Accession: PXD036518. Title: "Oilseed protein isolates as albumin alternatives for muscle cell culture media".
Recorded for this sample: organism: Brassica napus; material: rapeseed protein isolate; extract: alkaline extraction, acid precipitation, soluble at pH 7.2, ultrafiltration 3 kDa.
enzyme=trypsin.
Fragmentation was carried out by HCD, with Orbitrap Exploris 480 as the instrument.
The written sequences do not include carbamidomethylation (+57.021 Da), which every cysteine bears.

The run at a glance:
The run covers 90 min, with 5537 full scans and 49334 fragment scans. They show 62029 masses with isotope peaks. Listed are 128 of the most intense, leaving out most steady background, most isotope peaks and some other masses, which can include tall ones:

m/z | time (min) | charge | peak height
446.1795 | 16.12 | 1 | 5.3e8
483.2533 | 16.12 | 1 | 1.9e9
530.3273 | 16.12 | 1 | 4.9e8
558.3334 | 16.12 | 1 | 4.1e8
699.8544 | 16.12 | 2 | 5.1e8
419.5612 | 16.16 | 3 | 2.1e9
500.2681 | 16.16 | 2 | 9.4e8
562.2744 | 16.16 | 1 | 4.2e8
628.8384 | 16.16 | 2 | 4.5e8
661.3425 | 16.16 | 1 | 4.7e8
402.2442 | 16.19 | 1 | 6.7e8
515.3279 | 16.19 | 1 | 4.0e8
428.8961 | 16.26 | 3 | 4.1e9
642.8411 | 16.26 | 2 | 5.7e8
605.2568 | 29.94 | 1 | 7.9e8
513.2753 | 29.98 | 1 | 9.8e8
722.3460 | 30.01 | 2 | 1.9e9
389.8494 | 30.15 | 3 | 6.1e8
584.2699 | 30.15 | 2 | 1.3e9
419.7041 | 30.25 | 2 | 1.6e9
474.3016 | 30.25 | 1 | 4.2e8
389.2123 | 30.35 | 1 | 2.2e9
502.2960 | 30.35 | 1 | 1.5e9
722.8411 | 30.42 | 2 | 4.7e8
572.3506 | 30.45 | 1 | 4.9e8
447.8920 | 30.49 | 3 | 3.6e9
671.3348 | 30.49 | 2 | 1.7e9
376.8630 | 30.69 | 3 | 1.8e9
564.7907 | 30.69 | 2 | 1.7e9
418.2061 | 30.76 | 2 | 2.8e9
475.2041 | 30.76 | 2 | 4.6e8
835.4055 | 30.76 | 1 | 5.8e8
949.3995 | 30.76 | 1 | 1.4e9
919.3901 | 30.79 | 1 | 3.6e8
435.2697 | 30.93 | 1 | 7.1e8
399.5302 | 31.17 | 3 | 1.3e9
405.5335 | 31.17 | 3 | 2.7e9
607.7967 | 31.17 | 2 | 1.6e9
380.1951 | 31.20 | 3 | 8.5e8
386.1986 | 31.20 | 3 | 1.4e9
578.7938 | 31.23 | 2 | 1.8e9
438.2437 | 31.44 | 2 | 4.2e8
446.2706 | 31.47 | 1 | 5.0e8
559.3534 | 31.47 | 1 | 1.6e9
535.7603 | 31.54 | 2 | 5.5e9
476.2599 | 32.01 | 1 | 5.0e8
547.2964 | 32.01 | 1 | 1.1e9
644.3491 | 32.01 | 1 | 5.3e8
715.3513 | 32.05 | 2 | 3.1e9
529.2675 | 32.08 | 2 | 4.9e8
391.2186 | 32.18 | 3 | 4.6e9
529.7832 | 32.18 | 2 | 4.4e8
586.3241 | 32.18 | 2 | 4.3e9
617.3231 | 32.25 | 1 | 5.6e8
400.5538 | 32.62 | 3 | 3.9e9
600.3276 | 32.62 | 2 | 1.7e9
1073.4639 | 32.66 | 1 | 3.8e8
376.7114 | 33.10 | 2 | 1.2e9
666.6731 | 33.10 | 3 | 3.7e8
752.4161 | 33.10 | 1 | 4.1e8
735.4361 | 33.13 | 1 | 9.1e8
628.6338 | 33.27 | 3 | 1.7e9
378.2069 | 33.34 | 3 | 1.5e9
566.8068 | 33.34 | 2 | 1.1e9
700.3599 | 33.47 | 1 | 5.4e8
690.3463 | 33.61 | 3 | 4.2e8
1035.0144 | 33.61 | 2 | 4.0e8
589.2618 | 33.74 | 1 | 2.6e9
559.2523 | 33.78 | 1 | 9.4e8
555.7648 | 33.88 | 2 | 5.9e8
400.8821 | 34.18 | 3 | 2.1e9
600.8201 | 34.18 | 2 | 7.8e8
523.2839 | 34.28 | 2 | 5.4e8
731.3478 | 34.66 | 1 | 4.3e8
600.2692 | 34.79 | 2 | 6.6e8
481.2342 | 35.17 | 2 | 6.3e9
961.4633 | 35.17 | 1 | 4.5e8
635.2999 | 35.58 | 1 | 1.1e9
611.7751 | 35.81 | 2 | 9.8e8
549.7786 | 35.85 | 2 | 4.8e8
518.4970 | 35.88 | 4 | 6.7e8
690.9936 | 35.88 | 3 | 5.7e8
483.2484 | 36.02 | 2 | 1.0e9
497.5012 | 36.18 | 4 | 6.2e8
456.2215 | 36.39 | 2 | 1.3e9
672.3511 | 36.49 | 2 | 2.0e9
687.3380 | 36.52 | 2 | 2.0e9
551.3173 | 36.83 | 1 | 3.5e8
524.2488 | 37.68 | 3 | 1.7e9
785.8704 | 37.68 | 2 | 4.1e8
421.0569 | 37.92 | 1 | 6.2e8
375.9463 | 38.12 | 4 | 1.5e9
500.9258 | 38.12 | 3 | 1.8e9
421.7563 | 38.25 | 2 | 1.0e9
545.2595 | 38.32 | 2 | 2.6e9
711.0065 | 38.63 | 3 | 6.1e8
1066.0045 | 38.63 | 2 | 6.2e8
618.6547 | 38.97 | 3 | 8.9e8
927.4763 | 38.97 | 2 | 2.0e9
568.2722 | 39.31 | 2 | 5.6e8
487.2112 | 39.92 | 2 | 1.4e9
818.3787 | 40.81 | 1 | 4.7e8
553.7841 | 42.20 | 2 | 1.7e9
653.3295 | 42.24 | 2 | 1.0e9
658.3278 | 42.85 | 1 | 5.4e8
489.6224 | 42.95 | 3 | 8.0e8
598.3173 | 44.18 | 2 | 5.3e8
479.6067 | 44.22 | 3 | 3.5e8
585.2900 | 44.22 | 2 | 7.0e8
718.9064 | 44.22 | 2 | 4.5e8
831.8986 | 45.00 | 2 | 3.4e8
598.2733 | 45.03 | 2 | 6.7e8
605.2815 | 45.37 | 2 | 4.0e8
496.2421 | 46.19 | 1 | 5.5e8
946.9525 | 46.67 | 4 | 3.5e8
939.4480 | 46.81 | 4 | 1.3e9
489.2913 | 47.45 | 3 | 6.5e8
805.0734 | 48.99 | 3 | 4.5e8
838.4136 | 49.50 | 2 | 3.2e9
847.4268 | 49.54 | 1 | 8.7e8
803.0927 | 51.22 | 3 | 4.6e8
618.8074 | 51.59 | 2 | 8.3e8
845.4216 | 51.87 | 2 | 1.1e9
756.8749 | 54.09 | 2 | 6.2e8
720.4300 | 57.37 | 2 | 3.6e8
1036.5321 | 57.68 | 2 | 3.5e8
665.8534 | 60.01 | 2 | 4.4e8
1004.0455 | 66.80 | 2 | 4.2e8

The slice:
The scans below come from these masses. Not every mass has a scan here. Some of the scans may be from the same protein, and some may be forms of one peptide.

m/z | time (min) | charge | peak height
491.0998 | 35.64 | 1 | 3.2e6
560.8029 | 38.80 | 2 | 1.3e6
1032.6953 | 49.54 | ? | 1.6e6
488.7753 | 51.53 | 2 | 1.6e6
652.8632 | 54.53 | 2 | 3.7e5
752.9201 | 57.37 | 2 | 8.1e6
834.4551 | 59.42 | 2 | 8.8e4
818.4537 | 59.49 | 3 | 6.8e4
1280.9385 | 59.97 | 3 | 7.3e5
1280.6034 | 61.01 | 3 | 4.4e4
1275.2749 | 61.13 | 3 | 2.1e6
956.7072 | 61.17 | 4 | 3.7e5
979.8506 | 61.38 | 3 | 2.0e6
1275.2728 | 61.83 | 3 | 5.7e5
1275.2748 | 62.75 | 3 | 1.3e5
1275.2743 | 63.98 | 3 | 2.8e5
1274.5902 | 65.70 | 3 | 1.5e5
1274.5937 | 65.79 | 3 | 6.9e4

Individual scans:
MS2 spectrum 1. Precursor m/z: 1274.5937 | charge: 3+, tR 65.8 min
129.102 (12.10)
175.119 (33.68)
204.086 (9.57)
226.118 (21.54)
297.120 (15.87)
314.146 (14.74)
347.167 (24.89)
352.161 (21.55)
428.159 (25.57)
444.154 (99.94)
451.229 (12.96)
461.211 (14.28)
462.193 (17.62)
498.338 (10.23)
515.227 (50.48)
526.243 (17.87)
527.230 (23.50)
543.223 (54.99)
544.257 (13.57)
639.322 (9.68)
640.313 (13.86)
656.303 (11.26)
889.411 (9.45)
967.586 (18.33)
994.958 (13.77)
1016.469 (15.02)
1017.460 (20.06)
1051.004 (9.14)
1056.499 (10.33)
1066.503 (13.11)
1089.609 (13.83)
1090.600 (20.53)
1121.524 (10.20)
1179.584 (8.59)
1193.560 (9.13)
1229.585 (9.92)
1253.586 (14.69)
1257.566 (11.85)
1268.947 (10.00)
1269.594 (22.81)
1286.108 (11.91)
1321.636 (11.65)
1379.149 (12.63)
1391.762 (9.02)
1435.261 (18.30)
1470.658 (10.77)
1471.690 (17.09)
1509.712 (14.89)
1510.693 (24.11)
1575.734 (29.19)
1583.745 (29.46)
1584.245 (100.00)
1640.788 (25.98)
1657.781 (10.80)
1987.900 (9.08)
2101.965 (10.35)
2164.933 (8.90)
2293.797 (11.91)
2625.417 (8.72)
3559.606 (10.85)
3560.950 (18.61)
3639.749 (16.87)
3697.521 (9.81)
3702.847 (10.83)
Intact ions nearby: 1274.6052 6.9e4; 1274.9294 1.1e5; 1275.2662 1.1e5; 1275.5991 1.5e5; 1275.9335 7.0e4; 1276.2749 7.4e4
Interpreted peaks:
444.154,b4-NH3
543.223,b5-NH3
175.119,y1
347.167,y3
1269.594,b11
526.243,PQWN internal
297.120,b3-NH3
1016.469,y9
1509.712,y14
314.146,b3
461.211,y4
1066.503,b9-H2O
656.303,b6-NH3
1268.947,precursor-NH3³⁺
1051.004,y19²⁺
1987.900,y18
Hits:
#1 QNAM(ox)VLPQWNAN(-nh3)ANAVLYVTDGEAHVQVVNDNGDR, 0.10
#2 QNAM(ox)VLPQWNANAN(-nh3)AVLYVTDGEAHVQVVNDNGDR, 0.10
#3 QN(-nh3)AM(ox)VLPQWNANANAVLYVTDGEAHVQVVNDNGDR, 0.05
#4 QNAM(ox)VLPQWN(-nh3)ANANAVLYVTDGEAHVQVVNDNGDR, 0.05
#5 none of these, 0.70
The fragments leave the site open.

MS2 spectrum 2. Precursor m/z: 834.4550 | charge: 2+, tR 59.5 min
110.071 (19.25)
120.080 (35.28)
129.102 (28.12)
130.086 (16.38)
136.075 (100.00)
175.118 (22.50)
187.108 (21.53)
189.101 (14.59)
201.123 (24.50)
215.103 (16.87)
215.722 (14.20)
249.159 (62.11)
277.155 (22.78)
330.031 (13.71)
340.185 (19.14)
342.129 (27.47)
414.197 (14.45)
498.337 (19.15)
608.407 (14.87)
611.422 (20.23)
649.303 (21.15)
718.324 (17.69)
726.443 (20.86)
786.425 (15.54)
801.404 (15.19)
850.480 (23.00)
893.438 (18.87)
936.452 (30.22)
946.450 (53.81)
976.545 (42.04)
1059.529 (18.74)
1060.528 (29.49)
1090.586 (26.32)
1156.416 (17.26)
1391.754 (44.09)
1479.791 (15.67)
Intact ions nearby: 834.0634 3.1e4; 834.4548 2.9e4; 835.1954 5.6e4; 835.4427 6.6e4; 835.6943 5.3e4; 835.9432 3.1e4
Interpreted peaks:
136.075,imm Y
249.159,a2
1391.754,y12
976.545,y8
1090.586,y9
201.123,IS internal
277.155,b2
175.118,y1
726.443,y6
611.422,y5
498.337,y4
Hits:
#1 YISTLNSYDLPILR, 0.99

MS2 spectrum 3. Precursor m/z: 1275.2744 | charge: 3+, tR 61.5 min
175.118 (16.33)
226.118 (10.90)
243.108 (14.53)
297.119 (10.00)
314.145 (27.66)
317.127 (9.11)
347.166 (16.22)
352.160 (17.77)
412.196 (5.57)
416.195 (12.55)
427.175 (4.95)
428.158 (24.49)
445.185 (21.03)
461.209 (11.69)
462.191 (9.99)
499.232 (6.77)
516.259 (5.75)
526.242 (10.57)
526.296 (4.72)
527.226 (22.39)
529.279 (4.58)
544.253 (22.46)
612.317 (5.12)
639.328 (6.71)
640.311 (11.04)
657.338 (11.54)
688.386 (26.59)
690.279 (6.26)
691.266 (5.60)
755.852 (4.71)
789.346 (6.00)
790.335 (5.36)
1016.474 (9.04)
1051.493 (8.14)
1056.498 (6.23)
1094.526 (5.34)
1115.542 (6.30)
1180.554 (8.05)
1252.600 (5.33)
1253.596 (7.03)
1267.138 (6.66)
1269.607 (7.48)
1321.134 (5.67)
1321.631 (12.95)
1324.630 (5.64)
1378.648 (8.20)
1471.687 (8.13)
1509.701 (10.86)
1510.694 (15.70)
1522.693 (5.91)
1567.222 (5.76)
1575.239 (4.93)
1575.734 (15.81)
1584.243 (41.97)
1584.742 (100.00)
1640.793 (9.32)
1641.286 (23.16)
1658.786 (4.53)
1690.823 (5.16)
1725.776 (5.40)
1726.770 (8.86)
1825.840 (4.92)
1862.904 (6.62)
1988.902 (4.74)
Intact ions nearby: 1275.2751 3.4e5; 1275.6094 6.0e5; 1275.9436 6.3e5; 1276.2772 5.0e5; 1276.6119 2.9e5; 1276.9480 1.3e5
Interpreted peaks: no assignments
Hits: unassigned

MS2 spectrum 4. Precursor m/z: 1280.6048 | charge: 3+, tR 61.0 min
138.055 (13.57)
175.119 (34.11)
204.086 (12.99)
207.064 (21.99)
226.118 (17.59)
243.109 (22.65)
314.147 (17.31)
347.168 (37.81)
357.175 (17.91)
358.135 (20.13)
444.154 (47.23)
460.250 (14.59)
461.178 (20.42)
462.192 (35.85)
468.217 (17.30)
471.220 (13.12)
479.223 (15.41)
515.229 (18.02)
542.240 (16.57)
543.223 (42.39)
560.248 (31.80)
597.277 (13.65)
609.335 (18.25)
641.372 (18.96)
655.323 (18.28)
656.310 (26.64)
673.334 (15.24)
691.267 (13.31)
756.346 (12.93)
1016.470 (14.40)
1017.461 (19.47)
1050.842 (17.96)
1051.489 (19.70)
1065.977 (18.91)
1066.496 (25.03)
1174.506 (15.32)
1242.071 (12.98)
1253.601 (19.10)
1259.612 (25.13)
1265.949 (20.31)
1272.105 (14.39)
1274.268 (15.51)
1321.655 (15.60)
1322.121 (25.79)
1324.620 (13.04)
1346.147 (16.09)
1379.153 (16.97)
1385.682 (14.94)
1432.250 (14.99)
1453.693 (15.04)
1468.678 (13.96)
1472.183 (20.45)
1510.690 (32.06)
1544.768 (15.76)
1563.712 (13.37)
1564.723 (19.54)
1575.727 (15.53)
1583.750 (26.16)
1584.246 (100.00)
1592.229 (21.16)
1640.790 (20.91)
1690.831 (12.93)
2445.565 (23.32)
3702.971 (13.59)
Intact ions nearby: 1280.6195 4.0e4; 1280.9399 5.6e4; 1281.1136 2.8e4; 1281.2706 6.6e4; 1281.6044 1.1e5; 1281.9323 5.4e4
Interpreted peaks:
1584.246,y29²⁺
444.154,b4-NH3
543.223,b5-NH3
347.168,y3
462.192,y4
175.119,y1
1510.690,y14
560.248,b5
656.310,b6-NH3
243.109,b2
1640.790,y30²⁺
461.178,b4
1051.489,y19²⁺
1017.461,y9
1253.601,y11
655.323,b6-H2O
609.335,b6-CH4SO
226.118,PQ internal
314.147,b3
542.240,b5-H2O
1575.727,y29-NH3²⁺
673.334,b6
597.277,PQWNA internal
691.267,y6
1324.620,y12
Hits:
#1 QNAM(ox)VLPQWNANANAVLYVTDGEAHVQVVNDN(deam)GDR, 0.90

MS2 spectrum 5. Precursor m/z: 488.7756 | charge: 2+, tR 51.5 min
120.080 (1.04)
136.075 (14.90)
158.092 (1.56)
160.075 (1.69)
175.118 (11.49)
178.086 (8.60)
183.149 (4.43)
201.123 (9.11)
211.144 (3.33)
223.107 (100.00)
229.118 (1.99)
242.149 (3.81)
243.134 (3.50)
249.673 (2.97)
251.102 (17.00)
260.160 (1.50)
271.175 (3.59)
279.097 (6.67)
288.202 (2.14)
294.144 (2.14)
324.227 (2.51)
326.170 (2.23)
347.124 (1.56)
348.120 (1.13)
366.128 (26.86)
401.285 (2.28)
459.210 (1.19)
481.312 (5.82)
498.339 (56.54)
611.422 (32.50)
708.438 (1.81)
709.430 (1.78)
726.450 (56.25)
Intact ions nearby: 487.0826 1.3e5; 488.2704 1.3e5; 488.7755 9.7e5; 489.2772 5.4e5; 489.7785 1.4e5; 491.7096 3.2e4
Against scan 2, this peptide measures about 691.36 Da lighter. Recurring here: scan 2's y1, y4, y5 and y6.
Interpreted peaks:
223.107,a2
498.339,y4
726.450,y6
611.422,y5
366.128,b3
251.102,b2
136.075,imm Y
175.118,y1
201.123,DL-CO internal
279.097,YD internal
481.312,y4-NH3
183.149,LP-CO internal
271.175,y2-NH3
211.144,LP internal
249.673,y4²⁺
324.227,LPI internal
401.285,y3
326.170,DLP internal
288.202,y2
229.118,DL internal
708.438,y6-H2O
158.092,y1-NH3
348.120,b3-H2O
Hits:
#1 SYDLPILR, 0.99

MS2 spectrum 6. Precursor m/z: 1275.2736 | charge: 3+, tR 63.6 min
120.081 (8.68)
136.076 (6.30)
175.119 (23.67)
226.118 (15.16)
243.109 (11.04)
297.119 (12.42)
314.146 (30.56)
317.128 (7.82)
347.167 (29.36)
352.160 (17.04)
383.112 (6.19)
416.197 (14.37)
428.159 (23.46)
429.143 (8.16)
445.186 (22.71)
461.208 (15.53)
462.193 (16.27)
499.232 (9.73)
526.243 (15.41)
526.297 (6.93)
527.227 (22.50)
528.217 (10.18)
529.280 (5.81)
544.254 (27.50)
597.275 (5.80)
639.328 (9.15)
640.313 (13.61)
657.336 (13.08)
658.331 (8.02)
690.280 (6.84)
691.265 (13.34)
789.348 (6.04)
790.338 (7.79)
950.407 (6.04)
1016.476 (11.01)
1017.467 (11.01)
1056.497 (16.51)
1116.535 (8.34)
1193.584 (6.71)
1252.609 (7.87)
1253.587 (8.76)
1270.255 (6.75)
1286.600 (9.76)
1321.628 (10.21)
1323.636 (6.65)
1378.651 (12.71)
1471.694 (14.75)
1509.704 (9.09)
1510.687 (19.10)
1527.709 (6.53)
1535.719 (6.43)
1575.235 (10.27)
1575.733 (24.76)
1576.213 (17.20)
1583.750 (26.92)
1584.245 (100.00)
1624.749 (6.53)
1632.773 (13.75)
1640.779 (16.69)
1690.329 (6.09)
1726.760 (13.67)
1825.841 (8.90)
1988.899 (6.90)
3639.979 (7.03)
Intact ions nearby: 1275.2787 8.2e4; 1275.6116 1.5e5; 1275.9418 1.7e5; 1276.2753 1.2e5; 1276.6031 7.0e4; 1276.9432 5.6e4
Against scan 4, this peptide measures about 15.99 Da lighter. Recurring here: scan 4's y1, y3, y4, y6, y9, y14, y29²⁺ and y30²⁺. Moved by the same mass: that scan's b4 to 445.186, b5 to 544.254, b6 to 657.336.
Interpreted peaks:
1584.245,y29²⁺
314.146,b3
347.167,y3
544.254,b5
1575.733,y29-NH3²⁺
175.119,y1
428.159,b4-NH3
445.186,b4
527.227,b5-NH3
1510.687,y14
1640.779,y30²⁺
462.193,y4
526.243,b5-H2O
226.118,PQ internal
1471.694,y27²⁺
416.197,NAMV internal
1726.760,y16
640.313,b6-NH3
691.265,y6
657.336,b6
1378.651,y26²⁺
297.119,b3-NH3
243.109,b2
1017.467,y9
1575.235,y29-H2O²⁺
1321.628,y25²⁺
639.328,b6-H2O
1825.841,y17
1116.535,y10
317.128,NAM internal
790.338,y7
1988.899,y18
1193.584,y22²⁺
1535.719,y28²⁺
136.076,imm Y
1690.329,y31²⁺
597.275,PQWNA internal
Hits:
#1 QNAMVLPQWNANANAVLYVTDGEAHVQVVNDN(deam)GDR, 0.85
#2 none of these, 0.15

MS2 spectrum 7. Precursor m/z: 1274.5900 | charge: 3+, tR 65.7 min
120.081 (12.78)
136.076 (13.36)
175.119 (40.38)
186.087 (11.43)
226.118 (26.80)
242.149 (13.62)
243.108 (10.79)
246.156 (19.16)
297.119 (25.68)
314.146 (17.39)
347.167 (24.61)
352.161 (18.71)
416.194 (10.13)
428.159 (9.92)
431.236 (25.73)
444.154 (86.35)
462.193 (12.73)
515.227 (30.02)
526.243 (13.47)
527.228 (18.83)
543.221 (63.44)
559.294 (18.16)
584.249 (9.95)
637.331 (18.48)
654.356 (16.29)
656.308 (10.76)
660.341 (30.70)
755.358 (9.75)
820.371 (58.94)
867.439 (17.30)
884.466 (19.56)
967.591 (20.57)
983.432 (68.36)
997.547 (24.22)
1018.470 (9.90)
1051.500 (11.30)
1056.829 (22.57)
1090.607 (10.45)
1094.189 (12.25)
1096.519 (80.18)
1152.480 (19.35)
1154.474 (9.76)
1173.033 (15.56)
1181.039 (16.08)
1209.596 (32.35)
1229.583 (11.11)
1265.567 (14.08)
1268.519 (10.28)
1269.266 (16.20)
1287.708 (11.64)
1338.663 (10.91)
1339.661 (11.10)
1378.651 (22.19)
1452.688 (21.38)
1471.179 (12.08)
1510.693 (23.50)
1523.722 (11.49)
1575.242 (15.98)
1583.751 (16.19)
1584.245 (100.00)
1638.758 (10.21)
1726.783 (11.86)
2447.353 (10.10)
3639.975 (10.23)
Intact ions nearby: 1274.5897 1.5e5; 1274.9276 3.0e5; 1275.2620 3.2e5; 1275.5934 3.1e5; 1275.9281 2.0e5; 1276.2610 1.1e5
Interpreted peaks: no assignments
Hits: not identified

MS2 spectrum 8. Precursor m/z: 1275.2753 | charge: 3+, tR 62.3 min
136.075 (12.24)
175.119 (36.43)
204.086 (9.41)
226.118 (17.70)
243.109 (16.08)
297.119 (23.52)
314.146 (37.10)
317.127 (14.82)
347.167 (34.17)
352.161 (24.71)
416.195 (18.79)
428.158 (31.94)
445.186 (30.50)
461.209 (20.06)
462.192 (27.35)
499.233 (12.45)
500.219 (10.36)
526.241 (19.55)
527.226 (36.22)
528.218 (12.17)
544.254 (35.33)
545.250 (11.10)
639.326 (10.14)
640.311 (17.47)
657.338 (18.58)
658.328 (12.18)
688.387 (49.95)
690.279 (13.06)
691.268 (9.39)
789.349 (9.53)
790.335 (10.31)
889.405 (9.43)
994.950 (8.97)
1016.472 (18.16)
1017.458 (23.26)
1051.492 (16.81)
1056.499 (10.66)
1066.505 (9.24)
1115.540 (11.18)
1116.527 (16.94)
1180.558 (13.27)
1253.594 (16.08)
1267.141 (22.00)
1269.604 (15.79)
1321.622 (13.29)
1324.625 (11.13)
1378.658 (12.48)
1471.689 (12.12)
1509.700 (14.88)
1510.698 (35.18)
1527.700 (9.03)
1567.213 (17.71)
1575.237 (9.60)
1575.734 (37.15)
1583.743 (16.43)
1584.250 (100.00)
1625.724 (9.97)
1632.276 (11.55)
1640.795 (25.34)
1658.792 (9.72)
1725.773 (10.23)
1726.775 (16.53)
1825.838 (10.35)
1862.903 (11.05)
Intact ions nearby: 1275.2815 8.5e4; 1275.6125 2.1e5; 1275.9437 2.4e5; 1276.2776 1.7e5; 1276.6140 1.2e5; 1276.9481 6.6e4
The same precursor as scan 6. Recurring here: that scan's y14, y16, y17, y25²⁺, y26²⁺, y27²⁺, y29²⁺ and y30²⁺.
Interpreted peaks:
1584.250,y29²⁺
1575.734,y29-NH3²⁺
314.146,b3
175.119,y1
527.226,b5-NH3
544.254,b5
1510.698,y14
347.167,y3
428.158,b4-NH3
445.186,b4
462.192,y4
1640.795,y30²⁺
297.119,b3-NH3
1017.458,y9
526.241,b5-H2O
416.195,NAMV internal
657.338,b6
226.118,PQ internal
640.311,b6-NH3
1116.527,y10
1051.492,y19²⁺
1726.775,y16
243.109,b2
1253.594,b11
1269.604,precursor-NH3³⁺
317.127,NAM internal
1321.622,y25²⁺
1378.658,y26²⁺
136.075,imm Y
1471.689,y27²⁺
1632.276,y30-NH3²⁺
1324.625,y12
1825.838,y17
790.335,y7
639.326,b6-H2O
1625.724,y15
1575.237,y29-H2O²⁺
889.405,y8
691.268,y6
994.950,y18²⁺
Hits:
#1 QNAMVLPQWNANANAVLYVTDGEAHVQVVNDN(deam)GDR, 0.85
#2 QNAMVLPQWNANANAVLYVTDGEAHVQVVN(deam)DNGDR, 0.10
The fragments leave the site open.

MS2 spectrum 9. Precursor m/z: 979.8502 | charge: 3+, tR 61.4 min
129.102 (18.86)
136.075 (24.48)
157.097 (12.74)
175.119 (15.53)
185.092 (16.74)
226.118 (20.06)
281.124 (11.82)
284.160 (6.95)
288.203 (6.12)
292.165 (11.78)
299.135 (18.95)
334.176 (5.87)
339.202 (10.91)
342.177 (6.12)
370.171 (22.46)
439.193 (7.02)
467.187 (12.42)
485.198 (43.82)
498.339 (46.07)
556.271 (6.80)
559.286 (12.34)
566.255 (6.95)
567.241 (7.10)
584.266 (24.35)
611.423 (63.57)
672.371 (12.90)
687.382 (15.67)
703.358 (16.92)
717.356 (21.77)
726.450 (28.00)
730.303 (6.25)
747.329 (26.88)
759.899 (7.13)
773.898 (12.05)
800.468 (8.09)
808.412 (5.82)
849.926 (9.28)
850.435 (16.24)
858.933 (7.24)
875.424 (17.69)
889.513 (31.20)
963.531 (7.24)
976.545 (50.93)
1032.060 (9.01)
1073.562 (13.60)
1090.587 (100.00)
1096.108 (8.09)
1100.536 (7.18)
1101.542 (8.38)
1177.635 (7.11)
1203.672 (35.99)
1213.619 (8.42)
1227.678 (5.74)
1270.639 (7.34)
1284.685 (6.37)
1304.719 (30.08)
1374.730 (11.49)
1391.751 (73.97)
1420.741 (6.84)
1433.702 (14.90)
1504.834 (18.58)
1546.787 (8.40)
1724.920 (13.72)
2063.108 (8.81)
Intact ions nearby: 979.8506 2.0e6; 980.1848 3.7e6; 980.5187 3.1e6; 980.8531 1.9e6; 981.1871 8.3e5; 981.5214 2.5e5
Compared with scan 2, the neutral mass is about 1269.63 Da heavier. The peaks in common include scan 2's y1, y4, y5, y6, y8, y9 and y12. Shifted by that mass: that scan's b2 to 1546.787 (b14 here).
Interpreted peaks:
1090.587,y9
1391.751,y12
611.423,y5
976.545,y8
498.339,y4
485.198,b5
1203.672,y10
889.513,y7
1304.719,y11
726.450,y6
747.329,b7
136.075,imm Y
584.266,b6
370.171,b4
717.356,b13²⁺
226.118,PQ internal
299.135,b3
1504.834,y13
875.424,b8
185.092,b2
175.119,y1
1433.702,b13
1724.920,y15
1073.562,y9-NH3
672.371,PQLGYI internal
157.097,a2
467.187,b5-H2O
559.286,PQLGY internal
773.898,b14²⁺
281.124,b3-H2O
292.165,YK internal
1374.730,y12-NH3
339.202,PQL internal
1032.060,y18²⁺
2063.108,y18
1213.619,b11
1546.787,b14
1101.542,b10 13C
1096.108,y19²⁺
1270.639,b12
858.933,b16-H2O²⁺
1100.536,b10
1177.635,y20²⁺
567.241,b6-NH3
566.255,b6-H2O
1420.741,y25²⁺
556.271,a6
1284.685,y22²⁺
730.303,b7-NH3
288.203,y2
342.177,a4
334.176,LGY internal
808.412,b15-H2O²⁺
Hits:
#1 PSNADVYKPQLGYISTLNSYDLPILR, 0.99

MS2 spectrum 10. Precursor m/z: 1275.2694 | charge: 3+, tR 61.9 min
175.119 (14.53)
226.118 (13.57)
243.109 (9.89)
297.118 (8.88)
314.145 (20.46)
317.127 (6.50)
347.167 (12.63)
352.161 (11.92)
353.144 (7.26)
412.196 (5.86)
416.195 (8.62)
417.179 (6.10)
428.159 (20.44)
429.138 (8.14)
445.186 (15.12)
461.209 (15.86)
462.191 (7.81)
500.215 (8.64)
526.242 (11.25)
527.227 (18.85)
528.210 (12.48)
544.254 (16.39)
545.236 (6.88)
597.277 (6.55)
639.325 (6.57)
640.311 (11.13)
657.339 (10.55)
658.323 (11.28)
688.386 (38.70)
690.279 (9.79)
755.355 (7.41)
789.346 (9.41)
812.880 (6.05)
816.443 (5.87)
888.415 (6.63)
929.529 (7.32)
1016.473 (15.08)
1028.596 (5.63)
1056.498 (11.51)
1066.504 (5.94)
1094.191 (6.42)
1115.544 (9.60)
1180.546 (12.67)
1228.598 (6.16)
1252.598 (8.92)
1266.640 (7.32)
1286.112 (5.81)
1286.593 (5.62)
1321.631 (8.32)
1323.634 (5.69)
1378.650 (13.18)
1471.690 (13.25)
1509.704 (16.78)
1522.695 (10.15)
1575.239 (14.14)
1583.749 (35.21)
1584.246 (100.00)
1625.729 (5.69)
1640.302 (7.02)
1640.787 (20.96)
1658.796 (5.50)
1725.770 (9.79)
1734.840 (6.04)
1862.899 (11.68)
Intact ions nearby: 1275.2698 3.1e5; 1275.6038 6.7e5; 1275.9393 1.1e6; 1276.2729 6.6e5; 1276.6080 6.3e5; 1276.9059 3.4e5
The same precursor as scan 6, but 2 min earlier. A modification may sit on another residue here, which would move the fragments between the two sites. Shared peaks include scan 6's b6, y1, y3, y25²⁺, y26²⁺, y27²⁺, y29²⁺ and y30²⁺.
Interpreted peaks:
1584.246,y29²⁺
1640.787,y30²⁺
314.145,b3
428.159,b4-NH3
527.227,b5-NH3
1509.704,y14
544.254,b5
461.209,y4
445.186,b4
1016.473,y9
175.119,y1
1575.239,y29-H2O²⁺
226.118,PQ internal
1471.690,y27²⁺
1378.650,y26²⁺
347.167,y3
526.242,b5-H2O
640.311,b6-NH3
657.339,b6
243.109,b2
1725.770,y16
690.279,y6
1115.544,y10
789.346,y7
1252.598,y11
297.118,b3-NH3
416.195,NAMV internal
1321.631,y25²⁺
755.355,y14²⁺
888.415,y8
639.325,b6-H2O
597.277,PQWNA internal
317.127,NAM internal
1228.598,y23²⁺
412.196,PQW internal
1286.112,y24²⁺
1323.634,y12
Hits:
#1 QNAMVLPQWNAN(deam)ANAVLYVTDGEAHVQVVNDNGDR, 0.80
#2 QNAMVLPQWNANAN(deam)AVLYVTDGEAHVQVVNDNGDR, 0.10
The fragments leave the site open.

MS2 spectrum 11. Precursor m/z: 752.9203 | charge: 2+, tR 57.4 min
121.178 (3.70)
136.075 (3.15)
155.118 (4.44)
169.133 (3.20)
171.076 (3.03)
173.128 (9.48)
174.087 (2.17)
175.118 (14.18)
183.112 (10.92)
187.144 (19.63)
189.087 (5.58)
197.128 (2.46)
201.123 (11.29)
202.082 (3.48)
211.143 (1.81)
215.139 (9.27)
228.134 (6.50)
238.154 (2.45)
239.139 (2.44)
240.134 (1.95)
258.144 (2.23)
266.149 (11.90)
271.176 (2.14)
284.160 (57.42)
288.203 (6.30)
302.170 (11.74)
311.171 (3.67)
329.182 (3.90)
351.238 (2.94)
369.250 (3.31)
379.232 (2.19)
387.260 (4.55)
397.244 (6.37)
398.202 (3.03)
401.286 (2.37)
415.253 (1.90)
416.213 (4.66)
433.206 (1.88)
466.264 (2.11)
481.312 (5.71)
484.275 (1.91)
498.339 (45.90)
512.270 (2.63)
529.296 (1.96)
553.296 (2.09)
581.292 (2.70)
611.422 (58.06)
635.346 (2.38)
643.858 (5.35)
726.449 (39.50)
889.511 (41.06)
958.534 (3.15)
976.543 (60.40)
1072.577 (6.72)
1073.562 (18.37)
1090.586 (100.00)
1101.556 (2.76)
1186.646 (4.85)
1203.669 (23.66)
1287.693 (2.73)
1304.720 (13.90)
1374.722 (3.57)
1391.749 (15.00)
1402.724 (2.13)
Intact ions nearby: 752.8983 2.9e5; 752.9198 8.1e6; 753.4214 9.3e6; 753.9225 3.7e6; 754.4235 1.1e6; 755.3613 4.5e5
Compared with scan 2, this peptide measures about 163.07 Da lighter. Recurring here: that scan's y1, y4, y5, y6, y8, y9 and y12.
Interpreted peaks:
1090.586,y9
976.543,y8
611.422,y5
284.160,b3-H2O
498.339,y4
889.511,y7
726.449,y6
1203.669,y10
187.144,TL-CO internal
1073.562,y9-NH3
1391.749,y12
175.118,y1
1304.720,y11
302.170,b3
201.123,b2
183.112,b2-H2O
173.128,a2
215.139,TL internal
1072.577,y9-H2O
228.134,LN internal
397.244,b4-H2O
288.203,y2
481.312,y4-NH3
189.087,ST internal
643.858,y11-H2O²⁺
1186.646,y10-NH3
416.213,STLN internal
387.260,a4
329.182,TLN internal
311.171,TLN-H2O internal
1374.722,y12-NH3
202.082,NS internal
136.075,imm Y
958.534,y8-H2O
171.076,ST-H2O internal
1287.693,y11-NH3
512.270,b5-NH3
197.128,TL-H2O internal
401.286,y3
174.087,NS-CO internal
271.176,y2-NH3
529.296,b5
415.253,b4
211.143,LP internal
Hits:
#1 ISTLNSYDLPILR, 0.99

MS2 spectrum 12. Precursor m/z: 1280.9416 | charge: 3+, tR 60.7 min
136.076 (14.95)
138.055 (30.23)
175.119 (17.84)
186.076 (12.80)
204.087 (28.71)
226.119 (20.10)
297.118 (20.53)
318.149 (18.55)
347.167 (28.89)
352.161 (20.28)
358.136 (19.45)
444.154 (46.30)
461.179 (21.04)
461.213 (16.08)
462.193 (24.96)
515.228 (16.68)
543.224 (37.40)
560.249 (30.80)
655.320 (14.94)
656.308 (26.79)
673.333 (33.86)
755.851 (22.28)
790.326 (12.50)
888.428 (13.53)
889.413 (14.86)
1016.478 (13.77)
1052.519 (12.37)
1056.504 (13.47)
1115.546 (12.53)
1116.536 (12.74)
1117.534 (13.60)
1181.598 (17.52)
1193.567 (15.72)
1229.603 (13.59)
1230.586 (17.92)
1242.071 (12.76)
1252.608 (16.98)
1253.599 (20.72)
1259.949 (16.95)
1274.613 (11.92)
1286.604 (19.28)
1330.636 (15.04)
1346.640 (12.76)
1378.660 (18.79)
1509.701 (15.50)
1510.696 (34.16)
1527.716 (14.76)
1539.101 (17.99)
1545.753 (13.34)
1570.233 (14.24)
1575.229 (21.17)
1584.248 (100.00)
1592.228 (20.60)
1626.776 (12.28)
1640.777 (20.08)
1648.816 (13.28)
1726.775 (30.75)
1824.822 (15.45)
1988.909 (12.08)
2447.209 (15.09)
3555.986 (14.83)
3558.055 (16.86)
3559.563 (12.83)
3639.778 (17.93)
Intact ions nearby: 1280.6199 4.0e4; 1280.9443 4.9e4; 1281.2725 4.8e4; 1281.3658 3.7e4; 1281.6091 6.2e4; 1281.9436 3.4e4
Interpreted peaks:
1584.248,y29²⁺
444.154,b4-NH3
543.224,b5-NH3
1510.696,y14
673.333,b6
560.249,b5
1726.775,y16
347.167,y3
656.308,b6-NH3
462.193,y4
755.851,y14²⁺
1575.229,y29-H2O²⁺
461.179,b4
1253.599,y11
297.118,b3-NH3
226.119,PQ internal
1640.777,y30²⁺
1378.660,y26²⁺
318.149,AM(ox)V internal
175.119,y1
1193.567,y22²⁺
1824.822,b34-NH3²⁺
136.076,imm Y
655.320,b6-H2O
889.413,y8
1117.534,y10 13C
1116.536,y10
790.326,y7
1988.909,y18
1274.613,precursor-H2O³⁺
Hits:
#1 QNAM(ox)VLPQWNANANAVLYVTDGEAHVQVVNDN(deam)GDR with an M+1 precursor, 0.90

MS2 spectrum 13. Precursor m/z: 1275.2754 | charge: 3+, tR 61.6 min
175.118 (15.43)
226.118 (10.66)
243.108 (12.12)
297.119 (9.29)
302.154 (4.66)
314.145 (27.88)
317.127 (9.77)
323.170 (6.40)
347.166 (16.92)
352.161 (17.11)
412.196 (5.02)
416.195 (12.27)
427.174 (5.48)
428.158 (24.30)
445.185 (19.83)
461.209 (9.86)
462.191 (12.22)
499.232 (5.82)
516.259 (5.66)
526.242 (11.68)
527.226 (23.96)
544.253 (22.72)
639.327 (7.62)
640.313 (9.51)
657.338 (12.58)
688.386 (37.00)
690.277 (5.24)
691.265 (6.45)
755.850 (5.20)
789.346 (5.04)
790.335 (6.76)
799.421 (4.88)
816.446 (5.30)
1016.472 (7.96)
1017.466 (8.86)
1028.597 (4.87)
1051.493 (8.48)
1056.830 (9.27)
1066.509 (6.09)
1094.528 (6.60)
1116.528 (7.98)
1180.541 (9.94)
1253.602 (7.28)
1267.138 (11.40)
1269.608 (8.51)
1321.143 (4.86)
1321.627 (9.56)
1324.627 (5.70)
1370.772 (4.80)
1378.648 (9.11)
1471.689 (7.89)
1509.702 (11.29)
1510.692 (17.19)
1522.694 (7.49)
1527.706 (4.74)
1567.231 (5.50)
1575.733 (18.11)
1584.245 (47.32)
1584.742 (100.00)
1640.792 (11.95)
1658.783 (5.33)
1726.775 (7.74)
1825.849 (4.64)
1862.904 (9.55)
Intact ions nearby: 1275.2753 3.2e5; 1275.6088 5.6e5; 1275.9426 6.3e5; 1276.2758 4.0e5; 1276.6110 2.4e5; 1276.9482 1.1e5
Same precursor as scan 8. Shared peaks include that scan's y16, y17, y19²⁺, y25²⁺, y26²⁺, y27²⁺, y29²⁺ and y30²⁺.
Interpreted peaks:
1584.742,y29²⁺ 13C
1584.245,y29²⁺
314.145,b3
428.158,b4-NH3
527.226,b5-NH3
544.253,b5
445.185,b4
1575.733,y29-NH3²⁺
1510.692,y14
347.166,y3
175.118,y1
657.338,b6
416.195,NAMV internal
462.191,y4
243.108,b2
1640.792,y30²⁺
526.242,b5-H2O
226.118,PQ internal
317.127,NAM internal
1321.627,y25²⁺
640.313,b6-NH3
297.119,b3-NH3
1378.648,y26²⁺
1017.466,y9
1269.608,precursor-NH3³⁺
1051.493,y19²⁺
1116.528,y10
1471.689,y27²⁺
1726.775,y16
639.327,b6-H2O
1253.602,b11
790.335,y7
691.265,y6
1324.627,y12
516.259,a5
427.174,b4-H2O
755.850,y14²⁺
412.196,PQW internal
302.154,AMV internal
1825.849,y17
Hits:
#1 QNAMVLPQWNANANAVLYVTDGEAHVQVVNDN(deam)GDR, 0.95

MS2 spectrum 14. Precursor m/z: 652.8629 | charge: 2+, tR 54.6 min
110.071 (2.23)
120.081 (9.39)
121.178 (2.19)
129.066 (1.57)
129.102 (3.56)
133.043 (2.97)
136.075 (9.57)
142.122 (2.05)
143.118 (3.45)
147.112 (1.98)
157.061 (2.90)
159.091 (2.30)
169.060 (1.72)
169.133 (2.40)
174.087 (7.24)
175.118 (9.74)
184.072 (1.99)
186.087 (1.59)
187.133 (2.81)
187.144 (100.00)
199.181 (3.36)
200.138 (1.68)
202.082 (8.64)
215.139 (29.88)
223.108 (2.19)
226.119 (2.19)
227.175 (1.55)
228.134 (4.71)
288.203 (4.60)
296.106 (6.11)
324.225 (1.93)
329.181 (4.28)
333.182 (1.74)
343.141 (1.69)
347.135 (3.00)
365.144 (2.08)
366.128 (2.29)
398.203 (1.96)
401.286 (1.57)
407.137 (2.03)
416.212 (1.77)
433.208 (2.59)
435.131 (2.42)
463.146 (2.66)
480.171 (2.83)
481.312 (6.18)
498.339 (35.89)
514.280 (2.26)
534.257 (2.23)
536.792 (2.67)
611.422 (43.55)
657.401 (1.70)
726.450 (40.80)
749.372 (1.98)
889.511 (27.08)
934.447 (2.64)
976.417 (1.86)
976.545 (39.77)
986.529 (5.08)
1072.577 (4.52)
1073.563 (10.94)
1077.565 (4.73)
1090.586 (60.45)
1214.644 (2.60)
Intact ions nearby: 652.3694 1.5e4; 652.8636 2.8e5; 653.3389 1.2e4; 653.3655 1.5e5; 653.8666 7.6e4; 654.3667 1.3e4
Against scan 11, the neutral mass is about 200.11 Da lighter. Recurring here: scan 11's y2, y3, y4, y5, y6, y7, y8 and y9. Moved by the same mass: scan 11's b4 to 215.139 (b2 here), b5 to 329.181 (b3 here).
Interpreted peaks:
187.144,a2
1090.586,y9
611.422,y5
726.450,y6
976.545,y8
498.339,y4
215.139,b2
889.511,y7
1073.563,y9-NH3
175.118,y1
136.075,imm Y
202.082,NS internal
174.087,NS-CO internal
481.312,y4-NH3
228.134,LN internal
288.203,y2
1072.577,y9-H2O
329.181,b3
199.181,IL-CO internal
347.135,NSY-H2O internal
480.171,NSYD internal
536.792,y9-H2O²⁺
366.128,SYD internal
365.144,NSY internal
184.072,NS-H2O internal
398.203,b4-H2O
324.225,LPI internal
416.212,b4
200.138,LN-CO internal
401.286,y3
227.175,IL internal
Hits:
#1 TLNSYDLPILR, 0.99

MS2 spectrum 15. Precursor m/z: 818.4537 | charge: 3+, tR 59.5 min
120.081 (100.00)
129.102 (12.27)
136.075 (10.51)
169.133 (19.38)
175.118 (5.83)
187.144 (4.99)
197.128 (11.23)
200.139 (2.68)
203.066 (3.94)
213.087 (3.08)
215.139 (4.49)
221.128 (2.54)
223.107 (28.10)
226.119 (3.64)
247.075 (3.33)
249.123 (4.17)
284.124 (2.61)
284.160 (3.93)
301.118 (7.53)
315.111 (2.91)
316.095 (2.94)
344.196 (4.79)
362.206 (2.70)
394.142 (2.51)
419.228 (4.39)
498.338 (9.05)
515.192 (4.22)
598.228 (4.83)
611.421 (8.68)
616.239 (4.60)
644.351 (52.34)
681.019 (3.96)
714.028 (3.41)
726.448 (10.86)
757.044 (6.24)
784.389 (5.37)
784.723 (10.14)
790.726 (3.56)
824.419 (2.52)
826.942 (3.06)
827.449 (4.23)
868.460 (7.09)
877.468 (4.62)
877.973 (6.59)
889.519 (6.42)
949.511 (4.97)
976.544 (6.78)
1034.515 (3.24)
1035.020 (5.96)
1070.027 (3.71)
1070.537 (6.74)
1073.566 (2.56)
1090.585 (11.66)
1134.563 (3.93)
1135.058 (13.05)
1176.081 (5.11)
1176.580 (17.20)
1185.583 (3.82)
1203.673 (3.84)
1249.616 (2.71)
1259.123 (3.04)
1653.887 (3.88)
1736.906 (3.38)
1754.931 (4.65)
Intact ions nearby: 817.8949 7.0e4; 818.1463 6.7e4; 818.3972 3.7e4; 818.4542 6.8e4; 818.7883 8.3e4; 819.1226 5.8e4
Compared with scan 9, the neutral mass is about 484.19 Da lighter. Recurring here: scan 9's y1, y4, y5, y6, y7, y8, y9 and y10. Shifted by that mass: scan 9's b13 to 949.511 (b8 here).
Interpreted peaks:
644.351,y11-NH3²⁺
1090.585,y9
726.448,y6
136.075,imm Y
498.338,y4
611.421,y5
976.544,y8
889.519,y7
175.118,y1
949.511,b8
1203.673,y10
1073.566,y9-NH3
Hits:
#1 VYKPQLGYISTLNSYDLPILR, 0.90

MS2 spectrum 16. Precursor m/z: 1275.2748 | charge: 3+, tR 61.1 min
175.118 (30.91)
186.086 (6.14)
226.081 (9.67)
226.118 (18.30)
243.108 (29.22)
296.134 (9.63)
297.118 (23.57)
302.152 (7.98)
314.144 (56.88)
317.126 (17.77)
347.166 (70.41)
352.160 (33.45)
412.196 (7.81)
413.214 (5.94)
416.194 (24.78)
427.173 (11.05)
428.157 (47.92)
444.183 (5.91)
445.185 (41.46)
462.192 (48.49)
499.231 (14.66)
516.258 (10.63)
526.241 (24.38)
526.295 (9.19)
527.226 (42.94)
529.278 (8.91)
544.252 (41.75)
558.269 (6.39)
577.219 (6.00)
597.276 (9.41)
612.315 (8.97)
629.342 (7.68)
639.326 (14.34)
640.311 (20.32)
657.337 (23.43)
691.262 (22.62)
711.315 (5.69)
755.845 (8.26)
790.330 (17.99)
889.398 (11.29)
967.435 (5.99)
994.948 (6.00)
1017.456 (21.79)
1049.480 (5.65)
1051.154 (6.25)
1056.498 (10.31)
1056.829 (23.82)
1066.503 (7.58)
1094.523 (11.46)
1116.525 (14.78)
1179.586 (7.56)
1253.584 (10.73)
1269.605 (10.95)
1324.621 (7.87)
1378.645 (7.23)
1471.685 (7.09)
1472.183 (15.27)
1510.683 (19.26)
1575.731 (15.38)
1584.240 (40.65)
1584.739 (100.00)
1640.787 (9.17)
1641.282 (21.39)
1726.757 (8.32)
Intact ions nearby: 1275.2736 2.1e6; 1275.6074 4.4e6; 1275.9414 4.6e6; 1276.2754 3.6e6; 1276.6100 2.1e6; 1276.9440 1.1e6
Same precursor as scan 8. Shared peaks include that scan's y12, y14, y16, y18²⁺, y26²⁺, y27²⁺, y29²⁺ and y30²⁺.
Interpreted peaks:
1584.739,y29²⁺ 13C
347.166,y3
314.144,b3
462.192,y4
428.157,b4-NH3
527.226,b5-NH3
544.252,b5
445.185,b4
1584.240,y29²⁺
175.118,y1
243.108,b2
416.194,NAMV internal
526.241,b5-H2O
297.118,b3-NH3
657.337,b6
691.262,y6
1017.456,y9
1641.282,y30²⁺ 13C
640.311,b6-NH3
1510.683,y14
226.118,PQ internal
790.330,y7
317.126,NAM internal
1575.731,y29-NH3²⁺
1472.183,y27²⁺ 13C
1116.525,y10
639.326,b6-H2O
889.398,y8
427.173,b4-H2O
1269.605,precursor-NH3³⁺
1253.584,y11
516.258,a5
226.081,b2-NH3
296.134,b3-H2O
597.276,PQWNA internal
1640.787,y30²⁺
1726.757,y16
755.845,y14²⁺
302.152,AMV internal
1324.621,y12
412.196,PQW internal
629.342,a6
1378.645,y26²⁺
1471.685,y27²⁺
186.086,NA internal
577.219,y5
994.948,y18²⁺
444.183,y4-H2O
711.315,PQWNAN internal
Hits:
#1 QNAMVLPQWNANANAVLYVTDGEAHVQVVNDN(deam)GDR, 0.99

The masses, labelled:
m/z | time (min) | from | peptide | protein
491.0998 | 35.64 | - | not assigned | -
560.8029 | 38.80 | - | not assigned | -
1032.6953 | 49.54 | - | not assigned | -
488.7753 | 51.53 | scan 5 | SYDLPILR | CRUA (or a close relative)
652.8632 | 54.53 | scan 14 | TLNSYDLPILR | CRUA (or a close relative)
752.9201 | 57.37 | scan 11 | ISTLNSYDLPILR | CRUA (or a close relative)
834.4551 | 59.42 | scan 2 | YISTLNSYDLPILR | CRUA (or a close relative)
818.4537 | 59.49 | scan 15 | VYKPQLGYISTLNSYDLPILR | CRUA (or a close relative)
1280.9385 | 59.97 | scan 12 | QNAM(ox)VLPQWNANANAVLYVTDGEAHVQVVNDN(deam)GDR with an M+1 precursor | CRUA (or a close relative)
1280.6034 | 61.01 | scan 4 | QNAM(ox)VLPQWNANANAVLYVTDGEAHVQVVNDN(deam)GDR | CRUA (or a close relative)
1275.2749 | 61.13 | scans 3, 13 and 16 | QNAMVLPQWNANANAVLYVTDGEAHVQVVNDN(deam)GDR | CRUA (or a close relative)
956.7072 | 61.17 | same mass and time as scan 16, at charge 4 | QNAMVLPQWNANANAVLYVTDGEAHVQVVNDN(deam)GDR | CRUA (or a close relative)
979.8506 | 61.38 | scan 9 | PSNADVYKPQLGYISTLNSYDLPILR | CRUA (or a close relative)
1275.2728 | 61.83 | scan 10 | QNAMVLPQWNAN(deam)ANAVLYVTDGEAHVQVVNDNGDR (site uncertain) | CRUA (or a close relative)
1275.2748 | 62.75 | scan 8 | QNAMVLPQWNANANAVLYVTDGEAHVQVVNDN(deam)GDR (site uncertain) | CRUA (or a close relative)
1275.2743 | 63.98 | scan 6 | QNAMVLPQWNANANAVLYVTDGEAHVQVVNDN(deam)GDR | CRUA (or a close relative)
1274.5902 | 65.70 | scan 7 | not assigned | -
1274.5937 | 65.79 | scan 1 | QNAM(ox)VLPQWNAN(-nh3)ANAVLYVTDGEAHVQVVNDNGDR (only a guess) | CRUA (or a close relative), if the peptide is right

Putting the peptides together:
- Scans 2, 4, 5, 6, 8, 9, 10, 11, 12, 13, 14, 15 and 16: 7 peptides of Cruciferin (CRUA, P11090). These scans cover residues 316-341 and 354-388 of its 488 residues. Each could also come from a close relative. Scan 1 may belong here too.